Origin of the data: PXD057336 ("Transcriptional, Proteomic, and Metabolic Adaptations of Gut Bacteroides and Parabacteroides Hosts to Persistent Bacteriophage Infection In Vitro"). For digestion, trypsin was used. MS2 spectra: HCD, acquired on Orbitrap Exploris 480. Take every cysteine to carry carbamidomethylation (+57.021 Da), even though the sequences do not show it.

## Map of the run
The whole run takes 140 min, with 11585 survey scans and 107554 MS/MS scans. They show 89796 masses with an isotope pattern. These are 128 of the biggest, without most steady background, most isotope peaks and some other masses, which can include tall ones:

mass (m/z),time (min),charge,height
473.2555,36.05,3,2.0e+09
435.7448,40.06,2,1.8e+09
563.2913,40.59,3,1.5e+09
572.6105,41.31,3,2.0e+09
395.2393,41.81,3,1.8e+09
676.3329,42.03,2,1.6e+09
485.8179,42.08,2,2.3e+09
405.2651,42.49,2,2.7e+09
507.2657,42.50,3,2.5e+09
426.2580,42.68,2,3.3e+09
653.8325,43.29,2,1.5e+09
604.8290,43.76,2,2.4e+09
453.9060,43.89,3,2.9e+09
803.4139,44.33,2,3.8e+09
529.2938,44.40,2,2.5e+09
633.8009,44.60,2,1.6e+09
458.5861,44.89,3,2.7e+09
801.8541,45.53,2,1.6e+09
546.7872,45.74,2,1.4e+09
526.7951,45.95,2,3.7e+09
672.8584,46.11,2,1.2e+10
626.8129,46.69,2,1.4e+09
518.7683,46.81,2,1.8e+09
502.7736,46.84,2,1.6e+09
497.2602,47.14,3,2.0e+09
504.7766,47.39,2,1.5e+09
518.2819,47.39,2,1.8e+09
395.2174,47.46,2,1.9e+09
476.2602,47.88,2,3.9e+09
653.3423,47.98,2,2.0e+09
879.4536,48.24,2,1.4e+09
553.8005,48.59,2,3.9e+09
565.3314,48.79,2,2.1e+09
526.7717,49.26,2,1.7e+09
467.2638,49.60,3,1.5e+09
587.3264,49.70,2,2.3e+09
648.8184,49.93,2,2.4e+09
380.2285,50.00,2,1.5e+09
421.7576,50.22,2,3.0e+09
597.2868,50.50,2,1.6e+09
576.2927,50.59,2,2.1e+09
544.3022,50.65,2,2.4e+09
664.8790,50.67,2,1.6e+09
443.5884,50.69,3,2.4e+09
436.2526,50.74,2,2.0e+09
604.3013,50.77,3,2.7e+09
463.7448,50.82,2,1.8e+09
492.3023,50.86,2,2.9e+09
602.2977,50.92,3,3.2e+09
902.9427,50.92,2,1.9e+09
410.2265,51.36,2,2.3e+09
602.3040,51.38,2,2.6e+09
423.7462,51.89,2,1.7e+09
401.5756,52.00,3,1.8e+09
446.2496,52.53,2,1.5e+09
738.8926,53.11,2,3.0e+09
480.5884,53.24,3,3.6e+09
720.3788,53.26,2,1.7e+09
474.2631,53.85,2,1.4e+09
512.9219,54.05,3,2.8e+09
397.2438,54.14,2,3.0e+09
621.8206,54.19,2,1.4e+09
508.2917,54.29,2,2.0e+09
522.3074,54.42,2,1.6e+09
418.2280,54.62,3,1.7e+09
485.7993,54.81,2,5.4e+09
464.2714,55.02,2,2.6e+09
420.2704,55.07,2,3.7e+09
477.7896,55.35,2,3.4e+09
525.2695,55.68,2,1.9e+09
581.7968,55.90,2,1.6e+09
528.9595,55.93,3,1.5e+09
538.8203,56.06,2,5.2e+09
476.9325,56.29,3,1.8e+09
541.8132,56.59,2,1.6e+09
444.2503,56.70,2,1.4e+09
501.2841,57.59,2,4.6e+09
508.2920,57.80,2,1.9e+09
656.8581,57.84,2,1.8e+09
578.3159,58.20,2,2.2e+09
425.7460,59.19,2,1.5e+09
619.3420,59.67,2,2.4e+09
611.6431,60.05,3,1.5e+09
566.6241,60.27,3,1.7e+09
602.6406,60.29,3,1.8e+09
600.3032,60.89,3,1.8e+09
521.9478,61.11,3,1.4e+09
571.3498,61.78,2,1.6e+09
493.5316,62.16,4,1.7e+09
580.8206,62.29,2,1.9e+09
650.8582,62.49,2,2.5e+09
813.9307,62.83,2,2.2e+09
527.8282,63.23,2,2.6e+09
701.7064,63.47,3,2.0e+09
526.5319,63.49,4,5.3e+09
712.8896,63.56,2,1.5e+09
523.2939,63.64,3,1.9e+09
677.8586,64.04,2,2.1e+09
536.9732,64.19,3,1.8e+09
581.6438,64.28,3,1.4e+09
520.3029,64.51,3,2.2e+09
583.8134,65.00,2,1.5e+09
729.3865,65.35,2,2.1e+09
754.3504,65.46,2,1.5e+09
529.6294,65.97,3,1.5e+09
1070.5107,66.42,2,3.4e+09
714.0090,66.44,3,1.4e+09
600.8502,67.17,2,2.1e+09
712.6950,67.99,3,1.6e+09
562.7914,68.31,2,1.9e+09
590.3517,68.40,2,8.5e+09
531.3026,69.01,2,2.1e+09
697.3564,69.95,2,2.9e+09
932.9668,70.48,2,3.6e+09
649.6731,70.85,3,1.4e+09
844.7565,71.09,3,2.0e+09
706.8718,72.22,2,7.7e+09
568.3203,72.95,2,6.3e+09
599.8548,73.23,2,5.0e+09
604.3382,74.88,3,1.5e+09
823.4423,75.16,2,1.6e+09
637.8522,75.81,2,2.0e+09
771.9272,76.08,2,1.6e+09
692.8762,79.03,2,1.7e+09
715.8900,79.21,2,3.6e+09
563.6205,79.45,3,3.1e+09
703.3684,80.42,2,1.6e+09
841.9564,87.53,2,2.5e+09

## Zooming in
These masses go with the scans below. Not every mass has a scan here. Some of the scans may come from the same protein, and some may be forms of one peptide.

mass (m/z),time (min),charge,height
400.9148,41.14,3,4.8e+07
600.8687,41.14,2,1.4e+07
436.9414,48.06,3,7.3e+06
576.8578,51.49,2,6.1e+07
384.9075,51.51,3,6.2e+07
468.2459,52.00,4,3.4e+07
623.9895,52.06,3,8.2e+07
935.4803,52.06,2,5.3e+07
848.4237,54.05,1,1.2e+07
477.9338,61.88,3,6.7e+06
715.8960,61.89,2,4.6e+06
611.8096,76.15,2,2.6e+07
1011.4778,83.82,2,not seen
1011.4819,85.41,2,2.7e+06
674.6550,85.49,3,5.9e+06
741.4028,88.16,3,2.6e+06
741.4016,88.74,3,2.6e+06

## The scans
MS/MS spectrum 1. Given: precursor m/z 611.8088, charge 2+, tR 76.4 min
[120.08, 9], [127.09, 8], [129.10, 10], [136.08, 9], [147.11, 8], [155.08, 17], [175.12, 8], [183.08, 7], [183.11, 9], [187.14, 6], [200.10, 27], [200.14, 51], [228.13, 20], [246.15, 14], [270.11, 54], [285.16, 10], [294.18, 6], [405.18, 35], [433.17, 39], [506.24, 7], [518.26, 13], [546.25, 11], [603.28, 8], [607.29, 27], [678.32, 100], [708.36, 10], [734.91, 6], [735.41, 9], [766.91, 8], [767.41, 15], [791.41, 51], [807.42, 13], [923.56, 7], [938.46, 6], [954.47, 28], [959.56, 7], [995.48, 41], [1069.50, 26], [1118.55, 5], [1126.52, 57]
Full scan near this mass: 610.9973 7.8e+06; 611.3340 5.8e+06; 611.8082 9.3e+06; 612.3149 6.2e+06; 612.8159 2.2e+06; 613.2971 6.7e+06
Fragment matches: y1 +K 147.11; y2 +F 294.18; y6 708.36; y7 +V 807.42; y8 +M 938.46; y9 +G 995.48; b2 +NL 228.13; b3 +G 285.16; y1-H2O 129.10; a2 200.14; immonium F 120.08
Best candidate: NLGMVDAEVFK
ID confidence: almost certain, 99%

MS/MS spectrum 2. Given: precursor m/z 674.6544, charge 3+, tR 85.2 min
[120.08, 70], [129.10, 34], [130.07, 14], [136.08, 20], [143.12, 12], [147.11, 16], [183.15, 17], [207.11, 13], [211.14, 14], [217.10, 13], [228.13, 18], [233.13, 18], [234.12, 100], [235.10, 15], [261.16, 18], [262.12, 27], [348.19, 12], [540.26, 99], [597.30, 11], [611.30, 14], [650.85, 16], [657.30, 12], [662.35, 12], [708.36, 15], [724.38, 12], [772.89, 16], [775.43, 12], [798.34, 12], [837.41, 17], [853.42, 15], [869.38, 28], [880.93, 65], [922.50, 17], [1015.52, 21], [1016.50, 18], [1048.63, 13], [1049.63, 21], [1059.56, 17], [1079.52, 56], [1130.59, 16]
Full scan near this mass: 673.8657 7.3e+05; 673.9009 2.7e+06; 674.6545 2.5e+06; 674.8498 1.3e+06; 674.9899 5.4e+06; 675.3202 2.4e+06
Fragment matches: y1 +K 147.11; y2 +N 261.16; y6 662.35; y7 +I 775.43; y8 +F 922.50; y9 +H 1059.56; y10 +A 1130.59; y12++ +GI 650.85; y13++ +D 708.36; y14++ +E 772.89; y15++ +E 837.41; y16++ +S 880.93; b2 +NF 262.12; y1-H2O 129.10; a2 234.12; int. IN 228.13; immonium F 120.08
Best candidate: NFSEEDGIAHFINSSLNK
ID confidence: almost certain, 99%

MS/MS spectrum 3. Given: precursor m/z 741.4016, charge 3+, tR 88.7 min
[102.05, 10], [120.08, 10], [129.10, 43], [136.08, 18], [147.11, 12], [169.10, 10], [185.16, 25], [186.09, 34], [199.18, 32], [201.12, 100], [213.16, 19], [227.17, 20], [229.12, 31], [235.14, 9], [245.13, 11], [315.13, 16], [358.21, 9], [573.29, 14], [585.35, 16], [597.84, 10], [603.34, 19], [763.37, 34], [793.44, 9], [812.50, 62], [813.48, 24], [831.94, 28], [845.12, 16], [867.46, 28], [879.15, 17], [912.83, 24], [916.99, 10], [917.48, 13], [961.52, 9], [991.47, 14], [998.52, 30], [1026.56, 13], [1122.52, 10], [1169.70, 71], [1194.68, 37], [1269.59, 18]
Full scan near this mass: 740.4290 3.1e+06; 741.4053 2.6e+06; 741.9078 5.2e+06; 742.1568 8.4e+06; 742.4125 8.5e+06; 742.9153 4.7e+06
Fragment matches: y1 +K 147.11; y14++ 831.94; y15++ +A 867.46; y16++ +V 916.99; y17++ +Y 998.52; b2 +LL 227.17; y1-H2O 129.10; a2 199.18; immonium E 102.05; immonium F 120.08; immonium Y 136.08; y16++ iso1 917.48
Best candidate: LLYVAPESLTKEENVEFLK
ID confidence: highly likely, 90%

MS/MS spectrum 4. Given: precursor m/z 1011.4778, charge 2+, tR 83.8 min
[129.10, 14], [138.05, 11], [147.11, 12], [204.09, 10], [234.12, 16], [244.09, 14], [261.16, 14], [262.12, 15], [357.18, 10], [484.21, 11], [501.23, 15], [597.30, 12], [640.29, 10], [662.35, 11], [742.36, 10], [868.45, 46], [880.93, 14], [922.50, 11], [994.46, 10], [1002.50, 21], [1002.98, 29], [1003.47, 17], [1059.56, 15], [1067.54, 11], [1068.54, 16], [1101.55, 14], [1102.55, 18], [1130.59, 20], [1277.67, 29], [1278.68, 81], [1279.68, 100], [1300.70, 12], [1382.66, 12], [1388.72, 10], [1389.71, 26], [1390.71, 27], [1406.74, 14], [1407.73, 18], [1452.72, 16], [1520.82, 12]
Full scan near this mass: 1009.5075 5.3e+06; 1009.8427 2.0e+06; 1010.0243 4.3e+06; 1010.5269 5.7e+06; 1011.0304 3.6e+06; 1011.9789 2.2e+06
The same neutral mass as scan 2, at another charge. Shared peaks include that scan's b2, y1, y2, y6, y8, y9, y10 and y16++.
Fragment matches: y1 +K 147.11; y2 +N 261.16; y6 662.35; y8 +FI 922.50; y9 +H 1059.56; y10 +A 1130.59; y12 +GI 1300.70; y16++ 880.93; b2 +NF 262.12; y1-H2O 129.10; a2 234.12; precursor-NH3++ 1002.98; int. DGIA 357.18
Best candidate: NFSEEDGIAHFINSSLNK
ID confidence: highly likely, 90%

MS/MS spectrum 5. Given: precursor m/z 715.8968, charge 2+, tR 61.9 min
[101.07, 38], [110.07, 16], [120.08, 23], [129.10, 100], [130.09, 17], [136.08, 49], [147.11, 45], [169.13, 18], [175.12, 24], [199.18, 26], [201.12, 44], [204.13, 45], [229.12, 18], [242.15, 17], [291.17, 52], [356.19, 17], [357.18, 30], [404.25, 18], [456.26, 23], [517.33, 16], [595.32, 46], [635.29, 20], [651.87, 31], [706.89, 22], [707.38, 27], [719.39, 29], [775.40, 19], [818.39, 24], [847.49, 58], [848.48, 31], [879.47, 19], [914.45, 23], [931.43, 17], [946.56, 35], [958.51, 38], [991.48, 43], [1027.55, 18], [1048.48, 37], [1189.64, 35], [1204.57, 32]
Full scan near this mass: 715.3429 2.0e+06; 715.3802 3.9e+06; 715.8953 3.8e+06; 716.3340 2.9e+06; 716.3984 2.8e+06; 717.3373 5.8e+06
Fragment matches: y1 +K 147.11; y2 +G 204.13; y3 +S 291.17; y4 +L 404.25; y5 +I 517.33; y7 +SD 719.39; y8 +K 847.49; y9 +V 946.56; y11 +DQ 1189.64; y11++ 595.32; y12++ +I 651.87; b3 +GAI 242.15; b4 +D 357.18; b9 914.45; b10 +I 1027.55; y1-H2O 129.10; y1-NH3 130.09; a2 101.07; precursor-H2O++ 706.89; precursor-NH3++ 707.38; int. LS 201.12
Best candidate: GAIDQVKSDILSGK
ID confidence: almost certain, 99%

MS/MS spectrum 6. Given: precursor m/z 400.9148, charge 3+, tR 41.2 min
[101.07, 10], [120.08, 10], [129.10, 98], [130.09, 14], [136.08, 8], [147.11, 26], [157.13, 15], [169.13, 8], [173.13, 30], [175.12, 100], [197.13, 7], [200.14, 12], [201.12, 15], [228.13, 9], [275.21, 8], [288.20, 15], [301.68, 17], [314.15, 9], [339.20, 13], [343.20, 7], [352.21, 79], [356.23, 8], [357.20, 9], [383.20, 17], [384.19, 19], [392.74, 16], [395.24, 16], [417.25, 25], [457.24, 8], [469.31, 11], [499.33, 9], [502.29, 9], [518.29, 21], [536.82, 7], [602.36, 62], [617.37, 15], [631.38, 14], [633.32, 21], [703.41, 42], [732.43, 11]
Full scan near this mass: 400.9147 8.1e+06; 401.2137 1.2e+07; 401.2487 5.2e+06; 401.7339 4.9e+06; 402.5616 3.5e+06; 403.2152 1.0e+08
Fragment matches: y1 +K 147.11; y2 +K 275.21; y5 +DQL 631.38; y6 +T 732.43; y9++ +INL 536.82; b3 +KIN 356.23; b4 +L 469.31; b6++ +TD 343.20; y1-H2O 129.10; y1-NH3 130.09; y4-NH3 499.33; b3-NH3 339.20; precursor-NH3+++ 395.24; immonium Q 101.07
Best candidate: KINLTDQLKK
ID confidence: almost certain, 99%

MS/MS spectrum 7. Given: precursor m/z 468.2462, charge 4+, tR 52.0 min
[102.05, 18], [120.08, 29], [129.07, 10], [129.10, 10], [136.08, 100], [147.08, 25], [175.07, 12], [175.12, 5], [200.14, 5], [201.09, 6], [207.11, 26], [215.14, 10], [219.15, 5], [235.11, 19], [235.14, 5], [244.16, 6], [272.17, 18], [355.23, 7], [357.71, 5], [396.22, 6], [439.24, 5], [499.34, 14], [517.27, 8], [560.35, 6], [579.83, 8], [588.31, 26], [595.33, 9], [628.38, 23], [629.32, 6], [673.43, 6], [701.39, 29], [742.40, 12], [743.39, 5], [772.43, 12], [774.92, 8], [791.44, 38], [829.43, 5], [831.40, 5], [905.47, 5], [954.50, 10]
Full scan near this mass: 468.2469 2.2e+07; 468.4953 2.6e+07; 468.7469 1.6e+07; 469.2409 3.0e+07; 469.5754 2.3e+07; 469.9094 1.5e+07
Fragment matches: y2 +PK 244.16; y4 +VR 499.34; y5 +E 628.38; y6 +Y 791.44; y6++ 396.22; y7 +Y 954.50; y12++ 774.92; b2 +SS 175.07; y1-H2O 129.10; a2 147.08; int. SF-CO 207.11; int. SF 235.11; immonium E 102.05; immonium F 120.08; immonium Y 136.08
Best candidate: SSFNRPNLYYEVRPK
ID confidence: almost certain, 99%

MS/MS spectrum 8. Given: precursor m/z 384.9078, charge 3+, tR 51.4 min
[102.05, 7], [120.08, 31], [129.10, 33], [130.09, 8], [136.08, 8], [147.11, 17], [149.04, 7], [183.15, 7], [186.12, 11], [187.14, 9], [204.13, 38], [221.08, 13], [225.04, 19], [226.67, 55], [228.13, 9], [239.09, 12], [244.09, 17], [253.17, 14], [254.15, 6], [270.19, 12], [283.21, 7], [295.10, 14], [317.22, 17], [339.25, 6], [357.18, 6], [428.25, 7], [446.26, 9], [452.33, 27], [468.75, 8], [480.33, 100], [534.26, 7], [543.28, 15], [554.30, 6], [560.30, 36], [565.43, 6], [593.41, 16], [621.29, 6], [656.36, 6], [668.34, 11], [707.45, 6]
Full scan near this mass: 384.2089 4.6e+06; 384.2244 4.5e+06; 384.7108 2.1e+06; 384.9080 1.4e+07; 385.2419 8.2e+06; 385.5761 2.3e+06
Fragment matches: y1 +K 147.11; y2 +G 204.13; y3 +I 317.22; y4 +E 446.26; y5 +N 560.30; b2 +IR 270.19; b4 +PI 480.33; b5 +I 593.41; b6 +N 707.45; y1-H2O 129.10; y1-NH3 130.09; y2-H2O 186.12; y4-H2O 428.25; y5-NH3 543.28; y6-NH3 656.36; b2-NH3 253.17; a3 339.25; a4 452.33; int. IN 228.13; int. NE 244.09; int. INE 357.18; immonium E 102.05
Best candidate: IRPIINEIGK
ID confidence: almost certain, 99%

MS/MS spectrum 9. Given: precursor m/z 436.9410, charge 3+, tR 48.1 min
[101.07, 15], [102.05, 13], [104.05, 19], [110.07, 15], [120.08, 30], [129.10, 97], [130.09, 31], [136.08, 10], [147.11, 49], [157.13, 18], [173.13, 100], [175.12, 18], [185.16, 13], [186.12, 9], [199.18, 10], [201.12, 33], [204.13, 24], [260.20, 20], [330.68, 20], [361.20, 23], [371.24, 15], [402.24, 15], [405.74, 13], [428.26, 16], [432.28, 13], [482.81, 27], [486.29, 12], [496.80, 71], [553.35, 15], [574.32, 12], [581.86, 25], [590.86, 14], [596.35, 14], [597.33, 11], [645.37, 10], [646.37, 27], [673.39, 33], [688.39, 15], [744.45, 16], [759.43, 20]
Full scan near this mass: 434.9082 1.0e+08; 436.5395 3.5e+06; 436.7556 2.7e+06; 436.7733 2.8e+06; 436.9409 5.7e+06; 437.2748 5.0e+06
Fragment matches: y1 +K 147.11; y2 +G 204.13; y6 673.39; b7++ 432.28; b8++ +E 496.80; b9++ +I 553.35; b10++ +G 581.86; y1-H2O 129.10; y1-NH3 130.09; y2-H2O 186.12; immonium E 102.05
Best candidate: RIRPIINEIGK
ID confidence: highly likely, 90%

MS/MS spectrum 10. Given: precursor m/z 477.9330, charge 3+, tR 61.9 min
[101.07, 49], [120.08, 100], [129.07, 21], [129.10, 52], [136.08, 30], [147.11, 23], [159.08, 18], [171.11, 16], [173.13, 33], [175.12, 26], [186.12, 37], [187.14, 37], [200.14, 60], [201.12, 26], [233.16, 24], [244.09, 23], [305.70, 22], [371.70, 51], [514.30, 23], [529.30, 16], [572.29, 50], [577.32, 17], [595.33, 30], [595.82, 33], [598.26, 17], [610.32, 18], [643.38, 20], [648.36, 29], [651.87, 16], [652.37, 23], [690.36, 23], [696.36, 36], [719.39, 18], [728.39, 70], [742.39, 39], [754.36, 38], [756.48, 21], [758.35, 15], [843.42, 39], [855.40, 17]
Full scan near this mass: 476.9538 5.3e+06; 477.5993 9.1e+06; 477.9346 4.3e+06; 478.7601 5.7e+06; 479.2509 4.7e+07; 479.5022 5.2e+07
Fragment matches: y1 +K 147.11; y7 719.39; y11++ 595.33; y12++ +I 651.87; b2 +GA 129.07; y1-H2O 129.10; y2-H2O 186.12; y10-NH3++ 529.30; a2 101.07; y11++ iso1 595.82; y12++ iso1 652.37
Best candidate: GAIDQVKSDILSGK via the M+1 peak
ID confidence: more likely than not, 75%
Competing matches: something unlisted (less likely, 25%)

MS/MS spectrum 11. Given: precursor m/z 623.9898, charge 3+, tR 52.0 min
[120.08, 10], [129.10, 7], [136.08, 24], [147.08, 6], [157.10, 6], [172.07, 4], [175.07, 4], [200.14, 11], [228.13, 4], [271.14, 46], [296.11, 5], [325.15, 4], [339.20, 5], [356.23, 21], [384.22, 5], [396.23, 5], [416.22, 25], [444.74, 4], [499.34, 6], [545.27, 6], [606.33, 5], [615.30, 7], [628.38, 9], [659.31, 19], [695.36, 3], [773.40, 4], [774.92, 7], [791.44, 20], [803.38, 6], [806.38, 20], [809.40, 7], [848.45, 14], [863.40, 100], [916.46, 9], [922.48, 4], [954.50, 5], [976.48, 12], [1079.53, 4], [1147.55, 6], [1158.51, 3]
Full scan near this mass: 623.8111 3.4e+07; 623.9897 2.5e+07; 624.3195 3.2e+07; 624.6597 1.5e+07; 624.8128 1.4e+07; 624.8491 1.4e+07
Same neutral mass as scan 7, at another charge and at about the same time. The peaks in common include scan 7's b2, y4, y5, y6, y6++, y7 and y12++.
Fragment matches: y4 499.34; y5 +E 628.38; y6 +Y 791.44; y6++ 396.23; y7 +Y 954.50; y12++ 774.92; y13++ +F 848.45; b2 +SS 175.07; b7 803.38; b8 +L 916.46; b9 +Y 1079.53; y1-H2O 129.10; a2 147.08; immonium F 120.08; immonium Y 136.08
Best candidate: SSFNRPNLYYEVRPK
ID confidence: almost certain, 99%
Further peaks fit a co-eluting peptide: VGNIGFNEPGSR, charge 2, m/z 623.81; its peaks: b2 157.10; b3 271.14; b4 384.22; y4 416.22; y5 545.27; y6 659.31; y7 806.38; y8 863.40; y9 976.48; y11 1147.55

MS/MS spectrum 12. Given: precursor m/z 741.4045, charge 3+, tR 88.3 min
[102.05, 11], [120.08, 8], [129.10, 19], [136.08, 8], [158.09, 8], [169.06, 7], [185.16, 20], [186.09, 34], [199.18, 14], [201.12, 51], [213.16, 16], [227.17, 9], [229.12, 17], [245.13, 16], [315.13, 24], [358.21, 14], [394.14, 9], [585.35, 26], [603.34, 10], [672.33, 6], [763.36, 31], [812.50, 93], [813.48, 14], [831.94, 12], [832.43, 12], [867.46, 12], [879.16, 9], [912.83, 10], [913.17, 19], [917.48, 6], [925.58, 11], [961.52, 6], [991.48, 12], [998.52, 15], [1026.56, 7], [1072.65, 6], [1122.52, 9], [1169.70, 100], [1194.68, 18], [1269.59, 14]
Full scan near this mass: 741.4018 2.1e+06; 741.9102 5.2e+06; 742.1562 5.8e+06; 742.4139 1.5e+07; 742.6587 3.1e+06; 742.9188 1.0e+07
Same precursor as scan 3 and at about the same time. The peaks in common include that scan's b2, y14++, y15++ and y17++.
Fragment matches: y14++ 831.94; y15++ +A 867.46; y17++ +YV 998.52; b2 +LL 227.17; y1-H2O 129.10; a2 199.18; immonium E 102.05; immonium F 120.08; immonium Y 136.08
Best candidate: LLYVAPESLTKEENVEFLK
ID confidence: about even, 60%
Competing matches: something unlisted (about even, 40%)

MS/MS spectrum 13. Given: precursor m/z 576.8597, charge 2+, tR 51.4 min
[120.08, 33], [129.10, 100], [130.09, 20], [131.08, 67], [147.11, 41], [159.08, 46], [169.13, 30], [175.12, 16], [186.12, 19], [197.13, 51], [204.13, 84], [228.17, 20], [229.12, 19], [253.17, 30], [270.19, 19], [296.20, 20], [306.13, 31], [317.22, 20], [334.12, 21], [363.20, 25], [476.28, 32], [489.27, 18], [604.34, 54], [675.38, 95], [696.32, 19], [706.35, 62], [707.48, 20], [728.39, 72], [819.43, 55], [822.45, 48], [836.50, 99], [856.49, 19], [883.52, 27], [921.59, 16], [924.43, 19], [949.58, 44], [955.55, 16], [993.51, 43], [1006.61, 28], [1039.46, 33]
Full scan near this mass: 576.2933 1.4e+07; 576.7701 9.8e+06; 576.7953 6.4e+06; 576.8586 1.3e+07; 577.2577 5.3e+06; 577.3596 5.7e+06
Same neutral mass as scan 8, at another charge and at about the same time. Recurring here: scan 8's b2, y1, y2 and y3.
Fragment matches: y1 +K 147.11; y2 +G 204.13; y3 +I 317.22; y8 883.52; b2 +IR 270.19; b7 836.50; b8 +I 949.58; b9 +G 1006.61; y1-H2O 129.10; y1-NH3 130.09; y2-H2O 186.12; b2-NH3 253.17; a8 921.59
Best candidate: IRPIINEIGK
ID confidence: highly likely, 90%
Further peaks fit a co-eluting peptide: SAGNFAQLTSR, charge 2, m/z 576.29; its peaks: b2 159.08; y1 175.12; y3 363.20; y4 476.28; y5 604.34; y6 675.38; y7 822.45; y9 993.51

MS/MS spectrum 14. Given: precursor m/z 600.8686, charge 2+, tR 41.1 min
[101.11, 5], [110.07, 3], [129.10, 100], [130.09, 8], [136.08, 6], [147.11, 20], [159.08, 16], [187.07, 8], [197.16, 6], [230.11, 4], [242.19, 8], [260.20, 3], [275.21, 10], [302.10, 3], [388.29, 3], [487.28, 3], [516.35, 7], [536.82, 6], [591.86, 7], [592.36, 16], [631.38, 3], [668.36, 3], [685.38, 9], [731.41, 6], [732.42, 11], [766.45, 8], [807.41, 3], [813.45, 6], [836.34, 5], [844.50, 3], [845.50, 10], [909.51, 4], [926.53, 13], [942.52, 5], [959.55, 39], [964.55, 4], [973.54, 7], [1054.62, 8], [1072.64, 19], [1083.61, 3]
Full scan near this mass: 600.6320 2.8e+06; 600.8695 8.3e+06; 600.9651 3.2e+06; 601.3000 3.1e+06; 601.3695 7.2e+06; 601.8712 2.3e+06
Same neutral mass as scan 6, in a different charge state and at about the same time. Shared peaks include scan 6's y1, y2, y5, y6 and y9++.
Fragment matches: y1 +K 147.11; y2 +K 275.21; y3 +L 388.29; y4 +Q 516.35; y5 +D 631.38; y6 +T 732.42; y7 +L 845.50; y8 +N 959.55; y9 +I 1072.64; y9++ 536.82; b2 +KI 242.19; b7 813.45; b8 +L 926.53; b9 +K 1054.62; y1-H2O 129.10; y1-NH3 130.09; y8-NH3 942.52; b6-NH3 668.36; b8-NH3 909.51; a1 101.11; precursor-H2O++ 591.86; precursor-NH3++ 592.36
Best candidate: KINLTDQLKK
ID confidence: almost certain, 99%

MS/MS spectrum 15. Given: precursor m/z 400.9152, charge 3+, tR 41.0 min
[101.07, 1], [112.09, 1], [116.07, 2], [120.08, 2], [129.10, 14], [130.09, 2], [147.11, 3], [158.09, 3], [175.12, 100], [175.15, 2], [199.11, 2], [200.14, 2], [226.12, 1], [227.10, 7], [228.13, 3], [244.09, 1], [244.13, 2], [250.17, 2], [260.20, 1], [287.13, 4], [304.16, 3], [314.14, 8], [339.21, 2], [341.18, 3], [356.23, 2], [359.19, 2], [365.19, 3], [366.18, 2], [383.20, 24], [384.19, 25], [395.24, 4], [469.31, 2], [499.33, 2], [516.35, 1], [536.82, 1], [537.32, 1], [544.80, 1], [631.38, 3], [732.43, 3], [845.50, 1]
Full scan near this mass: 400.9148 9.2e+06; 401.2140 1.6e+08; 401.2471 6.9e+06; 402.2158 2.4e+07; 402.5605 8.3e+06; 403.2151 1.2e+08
The same neutral mass as scan 14, in a different charge state and at about the same time. Shared peaks include that scan's y1, y4, y5, y6, y7 and y9++.
Fragment matches: y1 +K 147.11; y4 +QLK 516.35; y5 +D 631.38; y6 +T 732.43; y7 +L 845.50; y9++ +IN 536.82; b3 +KIN 356.23; b4 +L 469.31; y1-H2O 129.10; y1-NH3 130.09; y4-NH3 499.33; y4-NH3++ 250.17; b3-NH3 339.21; precursor-NH3+++ 395.24; immonium Q 101.07; y9++ iso1 537.32
Best candidate: KINLTDQLKK
ID confidence: highly likely, 90%

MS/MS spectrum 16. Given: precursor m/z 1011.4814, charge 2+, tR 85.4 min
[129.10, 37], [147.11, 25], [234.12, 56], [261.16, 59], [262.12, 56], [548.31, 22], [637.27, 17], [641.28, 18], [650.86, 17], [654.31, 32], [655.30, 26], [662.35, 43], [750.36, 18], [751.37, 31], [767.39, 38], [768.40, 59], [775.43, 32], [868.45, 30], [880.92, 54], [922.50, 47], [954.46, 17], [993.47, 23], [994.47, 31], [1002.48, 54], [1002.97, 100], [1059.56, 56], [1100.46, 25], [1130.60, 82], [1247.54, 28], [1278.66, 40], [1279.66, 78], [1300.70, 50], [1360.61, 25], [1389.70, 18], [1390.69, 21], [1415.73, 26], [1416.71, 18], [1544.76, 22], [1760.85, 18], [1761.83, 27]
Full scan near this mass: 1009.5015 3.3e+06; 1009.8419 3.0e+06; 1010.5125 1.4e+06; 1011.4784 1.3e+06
The same neutral mass as scan 2, at another charge and at about the same time. The peaks in common include scan 2's y2, y6, y7, y8, y9, y10, y12++ and y16++.
Fragment matches: y1 +K 147.11; y2 +N 261.16; y5 +SSL 548.31; y6 +N 662.35; y7 +I 775.43; y8 +F 922.50; y9 +H 1059.56; y10 +A 1130.60; y12 +GI 1300.70; y12++ 650.86; y13 +D 1415.73; y14 +E 1544.76; y16 +SE 1760.85; y16++ 880.92; y17++ +F 954.46; b2 +NF 262.12; b10 1100.46; b11 +F 1247.54; b12 +I 1360.61; b16 1761.83; y1-H2O 129.10; a2 234.12; precursor-H2O++ 1002.48; precursor-NH3++ 1002.97
Best candidate: NFSEEDGIAHFINSSLNK
ID confidence: almost certain, 99%

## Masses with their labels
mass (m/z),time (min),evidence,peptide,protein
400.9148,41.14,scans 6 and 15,KINLTDQLKK,recQ
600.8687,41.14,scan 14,KINLTDQLKK,recQ
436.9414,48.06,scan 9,RIRPIINEIGK,recQ
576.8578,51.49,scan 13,IRPIINEIGK,recQ
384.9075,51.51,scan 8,IRPIINEIGK,recQ
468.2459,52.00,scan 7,SSFNRPNLYYEVRPK,recQ
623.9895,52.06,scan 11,SSFNRPNLYYEVRPK,recQ
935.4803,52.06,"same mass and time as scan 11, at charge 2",SSFNRPNLYYEVRPK,recQ
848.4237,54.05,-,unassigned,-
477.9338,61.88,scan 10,GAIDQVKSDILSGK via the M+1 peak (uncertain),"recQ, if the peptide is right"
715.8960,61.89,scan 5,GAIDQVKSDILSGK,recQ
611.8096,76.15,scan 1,NLGMVDAEVFK,recQ
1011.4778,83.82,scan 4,NFSEEDGIAHFINSSLNK,recQ
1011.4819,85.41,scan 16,NFSEEDGIAHFINSSLNK,recQ
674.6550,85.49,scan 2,NFSEEDGIAHFINSSLNK,recQ
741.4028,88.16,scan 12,LLYVAPESLTKEENVEFLK (uncertain),"recQ, if the peptide is right"
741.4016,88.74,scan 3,LLYVAPESLTKEENVEFLK,recQ

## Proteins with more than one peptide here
- Scans 1, 2, 3, 4, 5, 6, 7, 8, 9, 11, 13, 14, 15 and 16: 8 peptides of DNA helicase RecQ (recQ, A0A414L2N4, Bacteroides intestinalis). These scans cover residues 5-14, 82-113, 116-134, 162-172 and 193-218 of its 727 residues. Scans 10 and 12 may belong here too.